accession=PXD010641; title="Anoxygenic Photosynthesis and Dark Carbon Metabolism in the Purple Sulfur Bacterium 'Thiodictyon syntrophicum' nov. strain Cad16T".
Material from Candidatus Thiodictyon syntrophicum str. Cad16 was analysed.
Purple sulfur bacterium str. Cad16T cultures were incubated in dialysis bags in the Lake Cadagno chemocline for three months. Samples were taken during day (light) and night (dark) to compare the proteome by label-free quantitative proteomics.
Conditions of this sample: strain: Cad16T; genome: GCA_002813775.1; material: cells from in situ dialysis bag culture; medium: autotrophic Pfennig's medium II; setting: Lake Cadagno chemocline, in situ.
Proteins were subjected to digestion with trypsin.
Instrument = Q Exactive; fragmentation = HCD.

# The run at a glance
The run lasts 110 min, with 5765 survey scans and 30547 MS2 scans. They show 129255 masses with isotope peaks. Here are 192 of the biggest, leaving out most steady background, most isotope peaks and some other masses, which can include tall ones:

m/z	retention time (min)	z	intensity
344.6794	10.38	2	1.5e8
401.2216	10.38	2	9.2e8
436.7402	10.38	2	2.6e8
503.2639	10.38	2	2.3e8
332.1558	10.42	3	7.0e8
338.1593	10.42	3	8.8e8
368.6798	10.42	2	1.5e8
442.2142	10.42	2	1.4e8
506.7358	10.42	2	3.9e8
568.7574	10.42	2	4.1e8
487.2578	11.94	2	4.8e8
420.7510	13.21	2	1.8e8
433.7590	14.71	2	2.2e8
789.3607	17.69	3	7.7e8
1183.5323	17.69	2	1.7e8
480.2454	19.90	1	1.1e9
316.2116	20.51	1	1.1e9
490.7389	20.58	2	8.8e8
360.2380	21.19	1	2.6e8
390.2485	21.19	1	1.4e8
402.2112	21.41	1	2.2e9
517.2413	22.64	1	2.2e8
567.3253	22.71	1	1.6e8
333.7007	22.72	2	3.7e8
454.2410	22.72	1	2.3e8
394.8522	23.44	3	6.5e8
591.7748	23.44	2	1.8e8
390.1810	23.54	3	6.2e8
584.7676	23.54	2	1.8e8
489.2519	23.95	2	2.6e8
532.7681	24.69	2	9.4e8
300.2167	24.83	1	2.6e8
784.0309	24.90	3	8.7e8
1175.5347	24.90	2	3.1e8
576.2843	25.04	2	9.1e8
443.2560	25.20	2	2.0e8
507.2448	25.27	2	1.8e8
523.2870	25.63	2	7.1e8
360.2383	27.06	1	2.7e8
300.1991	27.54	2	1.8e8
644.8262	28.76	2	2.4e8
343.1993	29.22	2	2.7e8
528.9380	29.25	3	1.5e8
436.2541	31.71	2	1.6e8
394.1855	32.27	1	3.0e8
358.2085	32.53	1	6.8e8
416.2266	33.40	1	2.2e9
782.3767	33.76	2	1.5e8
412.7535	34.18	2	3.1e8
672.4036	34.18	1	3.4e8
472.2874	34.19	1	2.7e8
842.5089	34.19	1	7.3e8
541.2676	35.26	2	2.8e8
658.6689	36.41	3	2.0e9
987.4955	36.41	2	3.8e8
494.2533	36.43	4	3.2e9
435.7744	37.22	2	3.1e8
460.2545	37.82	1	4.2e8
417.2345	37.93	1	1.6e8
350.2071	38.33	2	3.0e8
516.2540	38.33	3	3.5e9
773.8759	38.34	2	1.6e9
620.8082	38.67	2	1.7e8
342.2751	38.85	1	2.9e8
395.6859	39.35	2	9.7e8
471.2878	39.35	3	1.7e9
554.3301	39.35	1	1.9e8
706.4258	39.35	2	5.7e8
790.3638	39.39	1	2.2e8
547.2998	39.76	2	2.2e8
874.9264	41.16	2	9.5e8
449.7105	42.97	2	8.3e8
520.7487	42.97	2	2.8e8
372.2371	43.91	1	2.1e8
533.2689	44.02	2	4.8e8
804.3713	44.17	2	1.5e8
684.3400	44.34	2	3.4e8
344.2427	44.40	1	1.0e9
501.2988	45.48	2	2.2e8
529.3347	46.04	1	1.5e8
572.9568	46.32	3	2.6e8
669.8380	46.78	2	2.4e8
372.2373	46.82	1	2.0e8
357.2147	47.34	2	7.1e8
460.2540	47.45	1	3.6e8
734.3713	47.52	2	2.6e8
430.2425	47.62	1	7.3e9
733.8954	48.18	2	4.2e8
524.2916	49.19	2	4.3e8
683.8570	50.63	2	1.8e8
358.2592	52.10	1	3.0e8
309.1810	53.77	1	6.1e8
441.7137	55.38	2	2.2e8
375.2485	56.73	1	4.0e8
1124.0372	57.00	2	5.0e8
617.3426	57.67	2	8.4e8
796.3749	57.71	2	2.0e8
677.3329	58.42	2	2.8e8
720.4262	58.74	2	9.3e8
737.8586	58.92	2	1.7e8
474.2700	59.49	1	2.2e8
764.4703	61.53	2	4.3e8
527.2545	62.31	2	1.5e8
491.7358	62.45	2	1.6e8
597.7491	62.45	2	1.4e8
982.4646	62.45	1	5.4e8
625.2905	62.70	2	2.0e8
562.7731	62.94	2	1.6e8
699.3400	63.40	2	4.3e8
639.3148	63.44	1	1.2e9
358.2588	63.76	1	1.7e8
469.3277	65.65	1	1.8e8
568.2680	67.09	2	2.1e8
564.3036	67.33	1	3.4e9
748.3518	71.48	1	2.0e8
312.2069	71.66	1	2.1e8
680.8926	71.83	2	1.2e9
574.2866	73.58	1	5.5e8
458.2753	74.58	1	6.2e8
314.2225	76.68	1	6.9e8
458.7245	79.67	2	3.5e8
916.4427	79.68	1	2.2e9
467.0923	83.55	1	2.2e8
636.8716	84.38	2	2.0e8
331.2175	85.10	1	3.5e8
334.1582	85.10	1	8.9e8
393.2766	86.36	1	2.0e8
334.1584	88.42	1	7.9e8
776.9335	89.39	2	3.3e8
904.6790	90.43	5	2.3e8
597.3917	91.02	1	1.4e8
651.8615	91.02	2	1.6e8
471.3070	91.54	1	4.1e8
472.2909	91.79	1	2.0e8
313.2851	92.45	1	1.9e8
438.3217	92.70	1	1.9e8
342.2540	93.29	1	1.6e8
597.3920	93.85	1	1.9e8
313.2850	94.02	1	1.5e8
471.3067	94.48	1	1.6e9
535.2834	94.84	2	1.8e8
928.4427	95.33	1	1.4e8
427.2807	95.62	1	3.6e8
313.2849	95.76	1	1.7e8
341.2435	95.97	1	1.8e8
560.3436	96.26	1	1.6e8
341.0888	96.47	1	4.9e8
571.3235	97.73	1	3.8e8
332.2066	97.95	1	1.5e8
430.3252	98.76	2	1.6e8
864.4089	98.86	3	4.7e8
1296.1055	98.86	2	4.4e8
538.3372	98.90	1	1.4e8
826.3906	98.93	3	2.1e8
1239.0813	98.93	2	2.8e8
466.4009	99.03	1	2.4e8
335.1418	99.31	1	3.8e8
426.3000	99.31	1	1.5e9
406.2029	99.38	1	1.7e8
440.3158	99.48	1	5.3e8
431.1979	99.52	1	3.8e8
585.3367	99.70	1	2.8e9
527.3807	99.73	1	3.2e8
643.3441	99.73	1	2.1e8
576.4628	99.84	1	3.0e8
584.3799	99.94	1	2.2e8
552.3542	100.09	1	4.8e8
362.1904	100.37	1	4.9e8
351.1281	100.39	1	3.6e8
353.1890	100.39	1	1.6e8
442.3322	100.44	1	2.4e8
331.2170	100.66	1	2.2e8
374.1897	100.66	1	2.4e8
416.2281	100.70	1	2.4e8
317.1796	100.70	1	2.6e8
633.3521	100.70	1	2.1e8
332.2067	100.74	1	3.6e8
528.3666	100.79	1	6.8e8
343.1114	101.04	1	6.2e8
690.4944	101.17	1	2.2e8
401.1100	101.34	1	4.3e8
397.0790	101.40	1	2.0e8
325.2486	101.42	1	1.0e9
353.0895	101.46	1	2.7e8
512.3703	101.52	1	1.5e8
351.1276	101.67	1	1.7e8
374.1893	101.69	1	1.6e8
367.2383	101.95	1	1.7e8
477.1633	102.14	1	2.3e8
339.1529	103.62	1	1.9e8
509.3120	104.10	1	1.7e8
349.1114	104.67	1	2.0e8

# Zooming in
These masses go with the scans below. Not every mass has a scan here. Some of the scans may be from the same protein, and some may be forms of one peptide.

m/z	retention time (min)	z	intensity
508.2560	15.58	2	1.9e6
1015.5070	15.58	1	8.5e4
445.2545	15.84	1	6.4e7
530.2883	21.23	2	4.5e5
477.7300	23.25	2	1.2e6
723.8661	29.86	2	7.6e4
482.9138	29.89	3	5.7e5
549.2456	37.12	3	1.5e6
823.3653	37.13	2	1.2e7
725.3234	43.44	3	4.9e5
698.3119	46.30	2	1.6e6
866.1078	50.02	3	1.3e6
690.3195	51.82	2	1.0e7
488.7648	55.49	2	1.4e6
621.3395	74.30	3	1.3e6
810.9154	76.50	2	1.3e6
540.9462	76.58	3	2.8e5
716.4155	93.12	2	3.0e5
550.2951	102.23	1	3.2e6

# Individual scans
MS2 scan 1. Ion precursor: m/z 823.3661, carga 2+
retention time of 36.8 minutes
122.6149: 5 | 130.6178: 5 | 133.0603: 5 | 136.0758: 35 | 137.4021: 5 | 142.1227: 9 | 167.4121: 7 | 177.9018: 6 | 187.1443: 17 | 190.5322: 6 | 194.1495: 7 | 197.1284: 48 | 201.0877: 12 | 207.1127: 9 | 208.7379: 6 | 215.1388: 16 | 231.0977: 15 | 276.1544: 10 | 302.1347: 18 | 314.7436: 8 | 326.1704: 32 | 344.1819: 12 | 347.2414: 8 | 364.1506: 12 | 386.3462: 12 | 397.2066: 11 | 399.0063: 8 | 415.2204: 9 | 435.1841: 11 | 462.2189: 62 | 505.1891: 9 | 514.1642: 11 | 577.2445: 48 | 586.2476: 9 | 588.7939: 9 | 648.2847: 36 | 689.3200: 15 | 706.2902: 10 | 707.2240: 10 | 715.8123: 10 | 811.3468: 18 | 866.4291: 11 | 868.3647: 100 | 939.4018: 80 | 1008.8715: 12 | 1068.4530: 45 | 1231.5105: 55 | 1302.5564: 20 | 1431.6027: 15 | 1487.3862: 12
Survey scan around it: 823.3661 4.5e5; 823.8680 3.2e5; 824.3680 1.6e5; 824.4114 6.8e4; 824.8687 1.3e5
Top candidate: LTEAYEAGYADGEEK
Reliability: 99%
Protein: Uncharacterized protein (THSYN_09020, A0A2K8U665, Candidatus Thiodictyon)
Peak labels:
276.1544 → y2
462.2189 → y4
577.2445 → y5
648.2847 → y6
811.3468 → y7
868.3647 → y8
939.4018 → y9
1068.4530 → y10
1231.5105 → y11
1302.5564 → y12
1431.6027 → y13
215.1388 → b2
344.1819 → b3
415.2204 → b4
197.1284 → b2-H2O
326.1704 → b3-H2O
397.2066 → b4-H2O
689.3200 → b6-H2O
187.1443 → a2
201.0877 → int EA
231.0977 → int TE
302.1347 → int TEA
364.1506 → int EAY
435.1841 → int AYEA
136.0758 → imm. Y

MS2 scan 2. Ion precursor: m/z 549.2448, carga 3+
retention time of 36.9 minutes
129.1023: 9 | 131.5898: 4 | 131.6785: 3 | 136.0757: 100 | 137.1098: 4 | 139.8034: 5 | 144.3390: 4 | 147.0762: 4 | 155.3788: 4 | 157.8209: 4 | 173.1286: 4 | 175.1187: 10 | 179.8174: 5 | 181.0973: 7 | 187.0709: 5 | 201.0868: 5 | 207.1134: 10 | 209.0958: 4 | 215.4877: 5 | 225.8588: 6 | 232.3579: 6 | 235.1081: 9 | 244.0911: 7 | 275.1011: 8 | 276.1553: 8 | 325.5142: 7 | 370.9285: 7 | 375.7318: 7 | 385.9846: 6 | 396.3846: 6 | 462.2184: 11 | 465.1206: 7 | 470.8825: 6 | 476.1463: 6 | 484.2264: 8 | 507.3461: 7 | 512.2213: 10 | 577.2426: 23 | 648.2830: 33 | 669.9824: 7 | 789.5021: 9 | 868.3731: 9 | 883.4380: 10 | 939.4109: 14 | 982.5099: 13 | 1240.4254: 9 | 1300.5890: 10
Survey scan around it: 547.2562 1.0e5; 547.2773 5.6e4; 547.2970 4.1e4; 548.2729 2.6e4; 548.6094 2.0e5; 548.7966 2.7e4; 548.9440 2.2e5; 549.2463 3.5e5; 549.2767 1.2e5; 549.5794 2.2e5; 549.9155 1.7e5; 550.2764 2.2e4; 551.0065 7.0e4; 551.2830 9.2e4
Same neutral mass as scan 1, at another charge and at about the same time. Shared peaks include scan 1's y2, y4, y5, y6, y8 and y9.
Top candidate: LTEAYEAGYADGEEK
Reliability: 90%
Protein: Uncharacterized protein (THSYN_09020, A0A2K8U665, Candidatus Thiodictyon)
Peak labels:
276.1553 → y2
462.2184 → y4
577.2426 → y5
648.2830 → y6
868.3731 → y8
939.4109 → y9
129.1023 → y1-H2O
187.0709 → int AD
201.0868 → int EA
207.1134 → int AY-CO
235.1081 → int AY
244.0911 → int ADG
136.0757 → imm. Y

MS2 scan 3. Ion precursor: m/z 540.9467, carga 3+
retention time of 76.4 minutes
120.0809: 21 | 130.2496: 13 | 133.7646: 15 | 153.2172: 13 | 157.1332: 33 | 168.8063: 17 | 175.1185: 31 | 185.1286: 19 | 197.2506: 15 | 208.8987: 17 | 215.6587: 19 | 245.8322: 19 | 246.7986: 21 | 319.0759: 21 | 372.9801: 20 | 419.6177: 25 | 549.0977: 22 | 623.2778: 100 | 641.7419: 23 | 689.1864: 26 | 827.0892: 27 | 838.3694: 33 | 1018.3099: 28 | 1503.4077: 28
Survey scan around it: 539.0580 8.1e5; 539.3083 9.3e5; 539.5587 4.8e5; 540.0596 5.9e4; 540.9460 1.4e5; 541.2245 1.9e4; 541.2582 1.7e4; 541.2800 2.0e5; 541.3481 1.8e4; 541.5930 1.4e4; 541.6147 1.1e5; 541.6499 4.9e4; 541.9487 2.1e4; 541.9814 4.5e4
Top candidate: ALLDVGTISQGEFDR
Reliability: 90%
Protein: Cardiolipin synthase N-terminal domain-containing protein (THSYN_18220, A0A2K8UAS0, Candidatus Thiodictyon)
Peak labels:
175.1185 → y1
623.2778 → y5
838.3694 → y7
185.1286 → b2
157.1332 → a2
120.0809 → imm. F

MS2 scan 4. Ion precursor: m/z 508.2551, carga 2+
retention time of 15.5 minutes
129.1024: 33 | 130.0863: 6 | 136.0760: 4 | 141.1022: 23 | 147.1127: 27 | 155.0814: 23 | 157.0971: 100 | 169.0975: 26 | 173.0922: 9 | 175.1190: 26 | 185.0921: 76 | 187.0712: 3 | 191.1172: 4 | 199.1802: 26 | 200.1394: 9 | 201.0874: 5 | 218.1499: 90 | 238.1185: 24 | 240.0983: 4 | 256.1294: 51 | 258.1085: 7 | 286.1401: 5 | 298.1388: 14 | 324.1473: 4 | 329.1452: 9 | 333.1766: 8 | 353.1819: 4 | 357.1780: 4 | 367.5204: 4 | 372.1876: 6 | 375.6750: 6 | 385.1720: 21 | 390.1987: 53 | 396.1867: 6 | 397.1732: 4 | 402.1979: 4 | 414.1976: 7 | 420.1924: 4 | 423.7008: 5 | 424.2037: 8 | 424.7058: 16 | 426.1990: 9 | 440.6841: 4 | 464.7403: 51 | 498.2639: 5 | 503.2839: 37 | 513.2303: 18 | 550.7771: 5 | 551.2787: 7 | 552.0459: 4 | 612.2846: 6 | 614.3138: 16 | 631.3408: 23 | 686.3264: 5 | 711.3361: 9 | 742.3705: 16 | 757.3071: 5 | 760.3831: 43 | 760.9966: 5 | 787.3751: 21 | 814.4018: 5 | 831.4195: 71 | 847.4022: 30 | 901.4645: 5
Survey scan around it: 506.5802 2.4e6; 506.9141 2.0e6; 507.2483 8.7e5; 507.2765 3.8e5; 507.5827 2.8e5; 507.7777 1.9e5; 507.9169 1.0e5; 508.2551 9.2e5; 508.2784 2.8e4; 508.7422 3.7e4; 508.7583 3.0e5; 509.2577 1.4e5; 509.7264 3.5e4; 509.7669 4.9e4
Top candidate: SPAEQIGDAK
Reliability: 99%
Protein: Cardiolipin synthase N-terminal domain-containing protein (THSYN_18220, A0A2K8UAS0, Candidatus Thiodictyon)
Peak labels:
147.1127 → y1
218.1499 → y2
333.1766 → y3
390.1987 → y4
503.2839 → y5
631.3408 → y6
760.3831 → y7
831.4195 → y8
464.7403 → y9^2
185.0921 → b2
256.1294 → b3
385.1720 → b4
513.2303 → b5
129.1024 → y1-H2O
130.0863 → y1-NH3
200.1394 → y2-H2O
372.1876 → y4-H2O
614.3138 → y6-NH3
742.3705 → y7-H2O
814.4018 → y8-NH3
238.1185 → b3-H2O
157.0971 → a2
357.1780 → a4
141.1022 → int PA-CO
169.0975 → int PA
173.0922 → int AE-CO
187.0712 → int DA
201.0874 → int AE
240.0983 → int EQ-H2O
258.1085 → int EQ
286.1401 → int IGD
298.1388 → int PAE
329.1452 → int AEQ
414.1976 → int QIGD
426.1990 → int PAEQ

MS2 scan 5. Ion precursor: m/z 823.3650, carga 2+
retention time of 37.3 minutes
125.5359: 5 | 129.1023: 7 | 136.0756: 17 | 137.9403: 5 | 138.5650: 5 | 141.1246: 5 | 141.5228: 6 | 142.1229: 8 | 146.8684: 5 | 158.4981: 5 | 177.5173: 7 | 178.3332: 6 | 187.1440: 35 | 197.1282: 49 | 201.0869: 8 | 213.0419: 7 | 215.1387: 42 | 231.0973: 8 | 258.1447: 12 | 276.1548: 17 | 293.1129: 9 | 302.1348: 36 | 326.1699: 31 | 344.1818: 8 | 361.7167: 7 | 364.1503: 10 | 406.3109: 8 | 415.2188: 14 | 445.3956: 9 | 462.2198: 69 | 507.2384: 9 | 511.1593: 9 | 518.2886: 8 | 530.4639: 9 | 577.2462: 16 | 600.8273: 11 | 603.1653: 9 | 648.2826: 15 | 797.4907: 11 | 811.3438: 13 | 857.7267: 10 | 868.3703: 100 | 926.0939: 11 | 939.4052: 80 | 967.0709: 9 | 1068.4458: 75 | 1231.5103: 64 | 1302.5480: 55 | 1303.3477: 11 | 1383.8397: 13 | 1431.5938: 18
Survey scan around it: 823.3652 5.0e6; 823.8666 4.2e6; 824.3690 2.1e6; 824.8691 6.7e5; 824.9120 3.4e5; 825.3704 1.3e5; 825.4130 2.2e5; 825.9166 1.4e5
Same precursor as scan 1. Recurring here: that scan's y6, y7, y8, y9, y10, y11, y12 and y13.
Top candidate: LTEAYEAGYADGEEK
Reliability: 99%
Protein: Uncharacterized protein (THSYN_09020, A0A2K8U665, Candidatus Thiodictyon)
Peak labels:
276.1548 → y2
462.2198 → y4
577.2462 → y5
648.2826 → y6
811.3438 → y7
868.3703 → y8
939.4052 → y9
1068.4458 → y10
1231.5103 → y11
1302.5480 → y12
1431.5938 → y13
215.1387 → b2
344.1818 → b3
415.2188 → b4
129.1023 → y1-H2O
258.1447 → y2-H2O
197.1282 → b2-H2O
326.1699 → b3-H2O
187.1440 → a2
201.0869 → int EA
231.0973 → int TE
293.1129 → int YE
302.1348 → int TEA
364.1503 → int EAY
136.0756 → imm. Y

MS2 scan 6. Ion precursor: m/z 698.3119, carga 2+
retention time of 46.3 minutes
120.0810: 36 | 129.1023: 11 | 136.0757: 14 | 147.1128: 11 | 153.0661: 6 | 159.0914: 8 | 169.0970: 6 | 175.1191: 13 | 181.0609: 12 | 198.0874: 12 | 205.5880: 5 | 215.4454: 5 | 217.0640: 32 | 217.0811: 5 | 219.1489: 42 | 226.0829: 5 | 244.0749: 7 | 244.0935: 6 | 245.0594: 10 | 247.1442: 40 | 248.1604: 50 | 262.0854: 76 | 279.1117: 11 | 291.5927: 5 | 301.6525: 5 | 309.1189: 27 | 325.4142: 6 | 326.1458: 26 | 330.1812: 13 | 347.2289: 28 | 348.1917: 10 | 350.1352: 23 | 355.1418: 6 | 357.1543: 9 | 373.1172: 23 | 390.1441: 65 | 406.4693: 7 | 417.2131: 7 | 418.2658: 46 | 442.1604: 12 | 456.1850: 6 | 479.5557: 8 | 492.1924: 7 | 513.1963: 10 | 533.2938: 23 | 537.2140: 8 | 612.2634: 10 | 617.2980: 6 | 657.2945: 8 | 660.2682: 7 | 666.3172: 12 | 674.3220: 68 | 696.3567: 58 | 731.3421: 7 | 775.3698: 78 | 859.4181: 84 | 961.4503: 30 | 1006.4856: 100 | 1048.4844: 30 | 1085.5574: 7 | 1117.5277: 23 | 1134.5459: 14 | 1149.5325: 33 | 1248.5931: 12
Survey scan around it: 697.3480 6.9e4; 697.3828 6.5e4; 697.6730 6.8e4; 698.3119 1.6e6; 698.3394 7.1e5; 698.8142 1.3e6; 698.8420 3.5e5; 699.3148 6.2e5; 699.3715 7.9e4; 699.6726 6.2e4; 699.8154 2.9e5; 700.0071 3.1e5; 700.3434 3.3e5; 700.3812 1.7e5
Top candidate: M(ox)NQFYYDAVTK
Reliability: 90%
Protein: Uncharacterized protein (THSYN_09020, A0A2K8U665, Candidatus Thiodictyon)
Peak labels:
147.1128 → y1
248.1604 → y2
347.2289 → y3
418.2658 → y4
533.2938 → y5
696.3567 → y6
859.4181 → y7
1006.4856 → y8
1134.5459 → y9
1248.5931 → y10
262.0854 → b2
390.1441 → b3
537.2140 → b4
129.1023 → y1-H2O
1117.5277 → y9-NH3
198.0874 → b2-CH4SO
244.0749 → b2-H2O
245.0594 → b2-NH3
326.1458 → b3-CH4SO
373.1172 → b3-NH3
666.3172 → p-CH4SO^2
350.1352 → int YDA
442.1604 → int YYD
513.1963 → int YYDA
120.0810 → imm. F
136.0757 → imm. Y

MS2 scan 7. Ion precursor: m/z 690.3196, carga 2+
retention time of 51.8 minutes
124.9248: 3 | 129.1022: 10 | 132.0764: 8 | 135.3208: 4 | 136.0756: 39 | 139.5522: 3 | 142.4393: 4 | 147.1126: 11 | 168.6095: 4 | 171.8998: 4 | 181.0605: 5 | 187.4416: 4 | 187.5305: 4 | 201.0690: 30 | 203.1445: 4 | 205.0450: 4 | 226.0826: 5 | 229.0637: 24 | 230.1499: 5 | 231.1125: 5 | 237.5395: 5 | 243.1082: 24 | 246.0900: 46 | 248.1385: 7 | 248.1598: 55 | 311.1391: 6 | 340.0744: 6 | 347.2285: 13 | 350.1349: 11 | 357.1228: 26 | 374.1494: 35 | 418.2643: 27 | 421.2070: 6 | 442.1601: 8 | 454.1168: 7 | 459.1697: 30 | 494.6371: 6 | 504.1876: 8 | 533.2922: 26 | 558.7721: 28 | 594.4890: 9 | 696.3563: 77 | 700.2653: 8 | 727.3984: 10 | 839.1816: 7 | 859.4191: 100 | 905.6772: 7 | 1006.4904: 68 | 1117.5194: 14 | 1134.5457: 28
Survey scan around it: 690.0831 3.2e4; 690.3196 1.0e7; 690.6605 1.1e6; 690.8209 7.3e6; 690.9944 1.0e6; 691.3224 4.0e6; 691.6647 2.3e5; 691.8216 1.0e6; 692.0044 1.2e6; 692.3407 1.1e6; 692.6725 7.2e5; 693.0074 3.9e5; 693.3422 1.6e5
Compared with scan 6, this peptide measures about 15.98 Da lighter. Shared peaks include that scan's y2, y3, y4, y5, y6, y7, y8 and y9. Shifted by that mass: that scan's b3 to 374.1494.
Top candidate: MNQFYYDAVTK
Reliability: 99%
Protein: Uncharacterized protein (THSYN_09020, A0A2K8U665, Candidatus Thiodictyon)
Peak labels:
147.1126 → y1
248.1598 → y2
347.2285 → y3
418.2643 → y4
533.2922 → y5
696.3563 → y6
859.4191 → y7
1006.4904 → y8
1134.5457 → y9
246.0900 → b2
374.1494 → b3
129.1022 → y1-H2O
230.1499 → y2-H2O
421.2070 → y7-H2O^2
1117.5194 → y9-NH3
558.7721 → y9-H2O^2
229.0637 → b2-NH3
357.1228 → b3-NH3
504.1876 → b4-NH3
243.1082 → int NQ
311.1391 → int FY
350.1349 → int YDA
442.1601 → int YYD
136.0756 → imm. Y

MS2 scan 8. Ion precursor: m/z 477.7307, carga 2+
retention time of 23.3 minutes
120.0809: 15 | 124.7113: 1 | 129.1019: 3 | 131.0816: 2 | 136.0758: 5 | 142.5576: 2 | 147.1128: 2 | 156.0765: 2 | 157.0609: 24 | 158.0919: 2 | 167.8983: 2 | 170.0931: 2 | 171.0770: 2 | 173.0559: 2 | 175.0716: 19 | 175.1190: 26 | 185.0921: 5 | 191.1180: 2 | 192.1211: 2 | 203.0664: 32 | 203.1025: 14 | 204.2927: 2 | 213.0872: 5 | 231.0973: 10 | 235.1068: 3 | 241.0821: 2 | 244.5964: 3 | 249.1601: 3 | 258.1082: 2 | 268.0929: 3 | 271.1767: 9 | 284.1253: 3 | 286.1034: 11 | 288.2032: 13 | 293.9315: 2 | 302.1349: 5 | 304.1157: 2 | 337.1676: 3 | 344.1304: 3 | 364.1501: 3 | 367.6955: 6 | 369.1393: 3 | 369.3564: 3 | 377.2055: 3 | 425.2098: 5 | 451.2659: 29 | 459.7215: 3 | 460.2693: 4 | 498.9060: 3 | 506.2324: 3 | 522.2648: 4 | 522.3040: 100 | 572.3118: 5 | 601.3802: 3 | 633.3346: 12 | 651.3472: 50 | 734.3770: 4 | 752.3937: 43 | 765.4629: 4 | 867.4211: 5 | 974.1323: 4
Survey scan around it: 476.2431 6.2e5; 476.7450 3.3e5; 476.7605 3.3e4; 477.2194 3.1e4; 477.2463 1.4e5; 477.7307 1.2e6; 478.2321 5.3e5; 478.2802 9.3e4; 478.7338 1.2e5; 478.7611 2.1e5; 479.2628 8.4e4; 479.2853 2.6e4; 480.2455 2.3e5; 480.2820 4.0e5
Top candidate: SDTEAYIR
Reliability: 99%
Protein: Cardiolipin synthase N-terminal domain-containing protein (THSYN_18220, A0A2K8UAS0, Candidatus Thiodictyon)
Peak labels:
175.1190 → y1
288.2032 → y2
451.2659 → y3
522.3040 → y4
651.3472 → y5
752.3937 → y6
867.4211 → y7
203.0664 → b2
304.1157 → b3
158.0919 → y1-NH3
271.1767 → y2-NH3
633.3346 → y5-H2O
734.3770 → y6-H2O
367.6955 → y6-H2O^2
425.2098 → y7-H2O^2
286.1034 → b3-H2O
175.0716 → a2
203.1025 → int TE-CO
213.0872 → int TE-H2O
231.0973 → int TE
235.1068 → int AY
284.1253 → int TEA-H2O
302.1349 → int TEA
364.1501 → int EAY
136.0758 → imm. Y

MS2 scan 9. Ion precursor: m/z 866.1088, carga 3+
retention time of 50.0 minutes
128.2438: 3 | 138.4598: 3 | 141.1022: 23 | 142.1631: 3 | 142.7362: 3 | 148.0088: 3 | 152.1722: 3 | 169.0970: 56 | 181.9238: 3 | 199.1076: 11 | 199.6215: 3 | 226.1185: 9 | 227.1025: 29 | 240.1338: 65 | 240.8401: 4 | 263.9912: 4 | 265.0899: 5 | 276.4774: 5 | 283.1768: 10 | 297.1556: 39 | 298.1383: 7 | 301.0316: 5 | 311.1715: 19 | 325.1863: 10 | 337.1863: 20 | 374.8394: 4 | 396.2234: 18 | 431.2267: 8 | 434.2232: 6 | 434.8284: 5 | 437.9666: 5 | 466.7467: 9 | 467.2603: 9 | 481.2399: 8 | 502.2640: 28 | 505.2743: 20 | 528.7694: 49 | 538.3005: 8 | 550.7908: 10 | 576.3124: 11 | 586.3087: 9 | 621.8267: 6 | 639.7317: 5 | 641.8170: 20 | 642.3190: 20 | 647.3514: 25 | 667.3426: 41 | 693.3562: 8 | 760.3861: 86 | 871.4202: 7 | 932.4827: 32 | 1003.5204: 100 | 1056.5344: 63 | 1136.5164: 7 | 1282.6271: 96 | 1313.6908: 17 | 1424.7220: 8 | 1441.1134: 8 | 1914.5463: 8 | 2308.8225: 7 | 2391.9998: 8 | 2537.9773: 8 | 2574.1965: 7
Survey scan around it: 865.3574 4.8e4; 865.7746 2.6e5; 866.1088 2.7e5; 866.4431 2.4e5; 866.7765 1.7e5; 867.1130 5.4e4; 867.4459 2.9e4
Top candidate: APQVAAEPPAAPAAAPEPAQPSAATADK selected as M+1
Reliability: 90%
Protein: L,D-TPase catalytic domain-containing protein (THSYN_17075, A0A2K8UA82, Candidatus Thiodictyon)
Peak labels:
434.2232 → y4
760.3861 → y8
1056.5344 → y11
528.7694 → y11^2
1282.6271 → y13
641.8170 → y13^2
169.0970 → b2
297.1556 → b3
396.2234 → b4
467.2603 → b5
538.3005 → b6
667.3426 → b7
932.4827 → b10
1003.5204 → b11
1313.6908 → b15
871.4202 → y9-NH3
141.1022 → a2
199.1076 → int EP-CO
226.1185 → int PQ
227.1025 → int EP
240.1338 → int PAA
298.1383 → int AEP
311.1715 → int AAPA
325.1863 → int PQV
337.1863 → int PPAA
481.2399 → int PAQPS
505.2743 → int PPAAPA
642.3190 → y13^2 13C

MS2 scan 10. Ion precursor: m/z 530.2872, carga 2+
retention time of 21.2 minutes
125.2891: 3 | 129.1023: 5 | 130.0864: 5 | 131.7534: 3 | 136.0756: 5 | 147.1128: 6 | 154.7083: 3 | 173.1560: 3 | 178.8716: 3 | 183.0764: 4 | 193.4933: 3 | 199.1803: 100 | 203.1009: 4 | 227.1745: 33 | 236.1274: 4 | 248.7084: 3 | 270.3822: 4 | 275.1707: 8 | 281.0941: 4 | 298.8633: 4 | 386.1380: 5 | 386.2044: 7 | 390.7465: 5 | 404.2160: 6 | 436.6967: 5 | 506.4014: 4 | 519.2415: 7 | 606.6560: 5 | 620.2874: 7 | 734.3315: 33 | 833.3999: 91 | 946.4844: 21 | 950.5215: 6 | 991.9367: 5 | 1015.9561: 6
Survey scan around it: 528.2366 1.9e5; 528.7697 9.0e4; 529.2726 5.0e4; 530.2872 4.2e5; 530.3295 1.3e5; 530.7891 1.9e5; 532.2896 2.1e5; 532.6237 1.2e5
Top candidate: IIVNTDEQK
Reliability: 99%
Protein: L,D-TPase catalytic domain-containing protein (THSYN_17075, A0A2K8UA82, Candidatus Thiodictyon)
Peak labels:
147.1128 → y1
275.1707 → y2
404.2160 → y3
519.2415 → y4
620.2874 → y5
734.3315 → y6
833.3999 → y7
946.4844 → y8
227.1745 → b2
129.1023 → y1-H2O
130.0864 → y1-NH3
386.2044 → y3-H2O
199.1803 → a2

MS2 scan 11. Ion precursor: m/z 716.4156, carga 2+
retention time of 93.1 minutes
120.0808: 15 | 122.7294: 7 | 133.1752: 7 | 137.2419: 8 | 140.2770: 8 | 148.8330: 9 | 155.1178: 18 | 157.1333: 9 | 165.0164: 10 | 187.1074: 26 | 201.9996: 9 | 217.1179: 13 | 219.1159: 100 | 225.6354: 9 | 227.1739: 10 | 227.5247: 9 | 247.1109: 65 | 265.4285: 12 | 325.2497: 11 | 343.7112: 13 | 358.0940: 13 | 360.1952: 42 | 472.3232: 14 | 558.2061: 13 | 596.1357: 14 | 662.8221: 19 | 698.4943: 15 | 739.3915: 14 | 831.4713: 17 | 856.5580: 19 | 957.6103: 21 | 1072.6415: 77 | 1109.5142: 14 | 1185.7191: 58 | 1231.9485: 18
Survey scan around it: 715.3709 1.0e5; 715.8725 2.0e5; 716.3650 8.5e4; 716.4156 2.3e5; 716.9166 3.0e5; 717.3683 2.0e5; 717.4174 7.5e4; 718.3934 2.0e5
Top candidate: M(ox)VIDTSAIIAILR
Reliability: 99%
Protein: Ribonuclease VapC (vapC, A0A2K8UJC9, Candidatus Thiodictyon)
Peak labels:
472.3232 → y4
698.4943 → y6
856.5580 → y8
957.6103 → y9
1072.6415 → y10
1185.7191 → y11
247.1109 → b2
360.1952 → b3
219.1159 → a2
227.1739 → int II

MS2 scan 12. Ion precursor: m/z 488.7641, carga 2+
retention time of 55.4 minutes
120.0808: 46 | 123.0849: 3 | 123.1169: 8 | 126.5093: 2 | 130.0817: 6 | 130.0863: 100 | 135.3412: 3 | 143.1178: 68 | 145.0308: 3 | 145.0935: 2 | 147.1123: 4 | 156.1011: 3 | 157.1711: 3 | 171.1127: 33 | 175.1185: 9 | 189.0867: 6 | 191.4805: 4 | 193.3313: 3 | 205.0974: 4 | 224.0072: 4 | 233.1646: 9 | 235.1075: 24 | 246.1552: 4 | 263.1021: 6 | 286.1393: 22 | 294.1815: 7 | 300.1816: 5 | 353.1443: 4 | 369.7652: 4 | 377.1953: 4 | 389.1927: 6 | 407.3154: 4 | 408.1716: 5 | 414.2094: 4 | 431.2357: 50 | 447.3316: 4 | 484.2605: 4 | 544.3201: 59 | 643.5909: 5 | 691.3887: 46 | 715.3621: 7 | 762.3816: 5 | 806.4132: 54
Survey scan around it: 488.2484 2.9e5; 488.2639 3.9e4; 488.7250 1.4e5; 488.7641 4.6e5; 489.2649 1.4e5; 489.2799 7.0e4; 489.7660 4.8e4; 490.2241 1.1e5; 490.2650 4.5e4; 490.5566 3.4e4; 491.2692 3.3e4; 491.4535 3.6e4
Top candidate: GLDFINAAR
Reliability: 99%
Protein: Glycosyl transferase family 2 (THSYN_25000, A0A2K8UEI1, Candidatus Thiodictyon)
Peak labels:
175.1185 → y1
246.1552 → y2
431.2357 → y4
544.3201 → y5
691.3887 → y6
806.4132 → y7
171.1127 → b2
286.1393 → b3
414.2094 → y4-NH3
143.1178 → a2
235.1075 → int DF-CO
263.1021 → int DF
120.0808 → imm. F

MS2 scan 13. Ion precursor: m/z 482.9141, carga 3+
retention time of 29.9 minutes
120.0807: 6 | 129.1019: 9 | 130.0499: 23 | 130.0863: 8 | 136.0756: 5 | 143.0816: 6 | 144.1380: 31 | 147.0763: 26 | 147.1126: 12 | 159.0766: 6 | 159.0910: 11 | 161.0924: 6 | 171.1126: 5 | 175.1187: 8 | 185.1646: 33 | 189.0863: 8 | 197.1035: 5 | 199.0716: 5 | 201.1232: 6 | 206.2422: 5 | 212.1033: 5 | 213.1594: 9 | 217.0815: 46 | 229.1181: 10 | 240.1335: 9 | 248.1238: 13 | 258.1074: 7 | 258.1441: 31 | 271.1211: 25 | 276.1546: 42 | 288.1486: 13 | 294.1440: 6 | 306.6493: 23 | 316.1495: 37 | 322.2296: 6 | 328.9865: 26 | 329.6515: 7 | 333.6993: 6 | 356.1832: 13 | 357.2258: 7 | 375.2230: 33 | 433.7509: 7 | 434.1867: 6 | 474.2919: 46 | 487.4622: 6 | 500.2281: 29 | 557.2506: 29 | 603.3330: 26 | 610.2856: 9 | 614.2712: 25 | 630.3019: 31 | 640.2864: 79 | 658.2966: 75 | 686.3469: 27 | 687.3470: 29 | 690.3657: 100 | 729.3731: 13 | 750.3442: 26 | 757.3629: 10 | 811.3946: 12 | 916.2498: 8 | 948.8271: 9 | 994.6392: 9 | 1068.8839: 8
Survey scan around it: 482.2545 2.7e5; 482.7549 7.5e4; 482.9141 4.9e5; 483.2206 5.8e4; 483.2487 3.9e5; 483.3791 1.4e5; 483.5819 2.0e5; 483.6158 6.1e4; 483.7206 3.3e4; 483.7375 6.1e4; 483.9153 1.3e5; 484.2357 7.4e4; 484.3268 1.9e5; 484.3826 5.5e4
Top candidate: MRPDGTVSEVVEK
Reliability: 99%
Protein: Glycosyl transferase family 2 (THSYN_25000, A0A2K8UEI1, Candidatus Thiodictyon)
Peak labels:
147.1126 → y1
276.1546 → y2
375.2230 → y3
474.2919 → y4
603.3330 → y5
690.3657 → y6
288.1486 → b2
500.2281 → b4
557.2506 → b5
658.2966 → b6
329.6515 → b6^2
757.3629 → b7
129.1019 → y1-H2O
130.0863 → y1-NH3
258.1441 → y2-H2O
271.1211 → b2-NH3
640.2864 → b6-H2O
630.3019 → a6
729.3731 → a7
159.0766 → int GT
189.0863 → int SE-CO
199.0716 → int SE-H2O
201.1232 → int TV
217.0815 → int SE
229.1181 → int EV
316.1495 → int VSE

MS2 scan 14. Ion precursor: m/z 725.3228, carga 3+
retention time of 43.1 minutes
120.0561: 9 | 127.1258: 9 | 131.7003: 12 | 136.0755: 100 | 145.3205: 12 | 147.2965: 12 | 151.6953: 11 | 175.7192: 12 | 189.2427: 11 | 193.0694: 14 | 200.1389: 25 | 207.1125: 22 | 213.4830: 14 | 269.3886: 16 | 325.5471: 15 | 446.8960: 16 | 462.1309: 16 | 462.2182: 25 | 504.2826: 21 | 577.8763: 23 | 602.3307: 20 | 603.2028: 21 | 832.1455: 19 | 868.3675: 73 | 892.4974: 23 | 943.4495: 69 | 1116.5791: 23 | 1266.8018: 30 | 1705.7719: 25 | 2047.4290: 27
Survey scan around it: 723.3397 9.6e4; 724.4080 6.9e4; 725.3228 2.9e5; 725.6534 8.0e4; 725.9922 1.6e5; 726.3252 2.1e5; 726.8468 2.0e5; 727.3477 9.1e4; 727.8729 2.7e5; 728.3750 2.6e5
Relative to scan 1, the neutral mass is about 528.23 Da heavier. Shared peaks include scan 1's y4 and y8. Moved by the same mass: scan 1's b4 to 943.4495 (b8 here).
Top candidate: EDQRLTEAYEAGYADGEEK
Reliability: 60%
Protein: Uncharacterized protein (THSYN_09020, A0A2K8U665, Candidatus Thiodictyon), if the peptide is right
Peak labels:
462.2182 → y4
868.3675 → y8
943.4495 → b8
136.0755 → imm. Y

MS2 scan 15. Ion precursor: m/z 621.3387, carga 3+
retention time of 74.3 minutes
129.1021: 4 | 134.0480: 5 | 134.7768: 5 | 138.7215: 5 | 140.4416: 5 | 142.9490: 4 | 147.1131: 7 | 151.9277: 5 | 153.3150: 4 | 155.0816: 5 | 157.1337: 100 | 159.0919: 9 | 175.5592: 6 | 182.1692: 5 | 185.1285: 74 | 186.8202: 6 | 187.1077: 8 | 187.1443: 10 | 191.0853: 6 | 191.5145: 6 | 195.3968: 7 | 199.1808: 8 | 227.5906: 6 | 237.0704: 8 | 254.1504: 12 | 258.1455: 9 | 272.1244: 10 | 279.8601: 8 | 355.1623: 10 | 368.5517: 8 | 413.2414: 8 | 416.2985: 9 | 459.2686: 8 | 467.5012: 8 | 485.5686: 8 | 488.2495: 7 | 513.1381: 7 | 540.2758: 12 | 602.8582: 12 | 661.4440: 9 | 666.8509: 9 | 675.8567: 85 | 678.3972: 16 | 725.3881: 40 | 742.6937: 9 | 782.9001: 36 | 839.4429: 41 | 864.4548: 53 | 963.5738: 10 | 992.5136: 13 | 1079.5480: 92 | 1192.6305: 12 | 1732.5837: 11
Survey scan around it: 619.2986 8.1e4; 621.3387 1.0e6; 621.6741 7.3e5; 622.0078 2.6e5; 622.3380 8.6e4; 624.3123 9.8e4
Compared with scan 3, the neutral mass is about 241.18 Da heavier. The peaks in common include scan 3's b2. Moved by the same mass: scan 3's y1 to 416.2985 (y3 here), y5 to 864.4548 (y7 here), y7 to 1079.5480 (y9 here).
Top candidate: ALLDVGTISQGEFDRLK
Reliability: 99%
Protein: Cardiolipin synthase N-terminal domain-containing protein (THSYN_18220, A0A2K8UAS0, Candidatus Thiodictyon)
Peak labels:
147.1131 → y1
416.2985 → y3
678.3972 → y5
864.4548 → y7
992.5136 → y8
1079.5480 → y9
540.2758 → y9^2
1192.6305 → y10
675.8567 → y12^2
725.3881 → y13^2
782.9001 → y14^2
839.4429 → y15^2
185.1285 → b2
413.2414 → b4
129.1021 → y1-H2O
488.2495 → y8-NH3^2
666.8509 → y12-H2O^2
157.1337 → a2
258.1455 → int VGT
272.1244 → int DVG

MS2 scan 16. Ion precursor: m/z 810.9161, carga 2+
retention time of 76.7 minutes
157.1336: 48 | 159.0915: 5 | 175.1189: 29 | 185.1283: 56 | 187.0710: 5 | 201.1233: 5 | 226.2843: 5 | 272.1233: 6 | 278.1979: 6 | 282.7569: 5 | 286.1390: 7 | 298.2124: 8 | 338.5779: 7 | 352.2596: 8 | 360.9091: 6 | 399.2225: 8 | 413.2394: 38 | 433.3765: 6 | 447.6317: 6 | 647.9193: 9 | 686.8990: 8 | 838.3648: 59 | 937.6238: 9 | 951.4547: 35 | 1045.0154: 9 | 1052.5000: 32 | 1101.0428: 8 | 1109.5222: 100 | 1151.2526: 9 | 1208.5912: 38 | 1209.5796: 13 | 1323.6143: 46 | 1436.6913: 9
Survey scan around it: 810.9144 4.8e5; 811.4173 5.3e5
Same neutral mass as scan 3, in a different charge state and at about the same time. The peaks in common include that scan's b2, y1 and y7.
Top candidate: ALLDVGTISQGEFDR
Reliability: 99%
Protein: Cardiolipin synthase N-terminal domain-containing protein (THSYN_18220, A0A2K8UAS0, Candidatus Thiodictyon)
Peak labels:
175.1189 → y1
838.3648 → y7
951.4547 → y8
1052.5000 → y9
1109.5222 → y10
1208.5912 → y11
1323.6143 → y12
1436.6913 → y13
185.1283 → b2
298.2124 → b3
413.2394 → b4
157.1336 → a2
187.0710 → int GE
201.1233 → int IS
272.1233 → int DVG

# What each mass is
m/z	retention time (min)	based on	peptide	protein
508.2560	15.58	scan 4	SPAEQIGDAK	Cardiolipin synthase N-terminal domain-containing protein (A0A2K8UAS0)
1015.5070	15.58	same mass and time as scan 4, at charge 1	SPAEQIGDAK	Cardiolipin synthase N-terminal domain-containing protein (A0A2K8UAS0)
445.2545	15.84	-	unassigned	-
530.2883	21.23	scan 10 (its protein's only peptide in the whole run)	IIVNTDEQK	L,D-TPase catalytic domain-containing protein (A0A2K8UA82) (rests on one peptide)
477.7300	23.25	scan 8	SDTEAYIR	Cardiolipin synthase N-terminal domain-containing protein (A0A2K8UAS0)
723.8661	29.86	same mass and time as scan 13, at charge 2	MRPDGTVSEVVEK	Glycosyl transferase family 2 (A0A2K8UEI1)
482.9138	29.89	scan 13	MRPDGTVSEVVEK	Glycosyl transferase family 2 (A0A2K8UEI1)
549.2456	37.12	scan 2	LTEAYEAGYADGEEK	Uncharacterized protein (A0A2K8U665)
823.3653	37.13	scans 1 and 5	LTEAYEAGYADGEEK	Uncharacterized protein (A0A2K8U665)
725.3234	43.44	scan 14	EDQRLTEAYEAGYADGEEK (uncertain)	Uncharacterized protein (A0A2K8U665), if the peptide is right
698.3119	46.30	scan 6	M(ox)NQFYYDAVTK	Uncharacterized protein (A0A2K8U665)
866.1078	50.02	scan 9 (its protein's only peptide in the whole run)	APQVAAEPPAAPAAAPEPAQPSAATADK selected as M+1	L,D-TPase catalytic domain-containing protein (A0A2K8UA82) (rests on one peptide)
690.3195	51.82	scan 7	MNQFYYDAVTK	Uncharacterized protein (A0A2K8U665)
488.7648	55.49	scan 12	GLDFINAAR	Glycosyl transferase family 2 (A0A2K8UEI1)
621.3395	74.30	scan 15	ALLDVGTISQGEFDRLK	Cardiolipin synthase N-terminal domain-containing protein (A0A2K8UAS0)
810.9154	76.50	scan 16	ALLDVGTISQGEFDR	Cardiolipin synthase N-terminal domain-containing protein (A0A2K8UAS0)
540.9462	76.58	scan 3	ALLDVGTISQGEFDR	Cardiolipin synthase N-terminal domain-containing protein (A0A2K8UAS0)
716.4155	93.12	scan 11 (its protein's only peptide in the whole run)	M(ox)VIDTSAIIAILR	vapC (rests on one peptide)
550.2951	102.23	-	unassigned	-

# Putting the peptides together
- Scans 1, 2, 5, 6 and 7: 2 peptides of Uncharacterized protein (THSYN_09020, A0A2K8U665, Candidatus Thiodictyon). These scans cover residues 1-11 and 40-54 of its 65 residues. Scan 14 may belong here too.
- Scans 3, 4, 8, 15 and 16: 4 peptides of Cardiolipin synthase N-terminal domain-containing protein (THSYN_18220, A0A2K8UAS0, Candidatus Thiodictyon). These scans cover residues 81-88 and 94-120 of its 125 residues.
- Scans 9 and 10: 2 peptides of L,D-TPase catalytic domain-containing protein (THSYN_17075, A0A2K8UA82, Candidatus Thiodictyon). These scans cover residues 109-117 and 470-497 of its 501 residues.
- Scans 12 and 13: 2 peptides of Glycosyl transferase family 2 (THSYN_25000, A0A2K8UEI1, Candidatus Thiodictyon). These scans cover residues 156-168 and 185-193 of its 253 residues.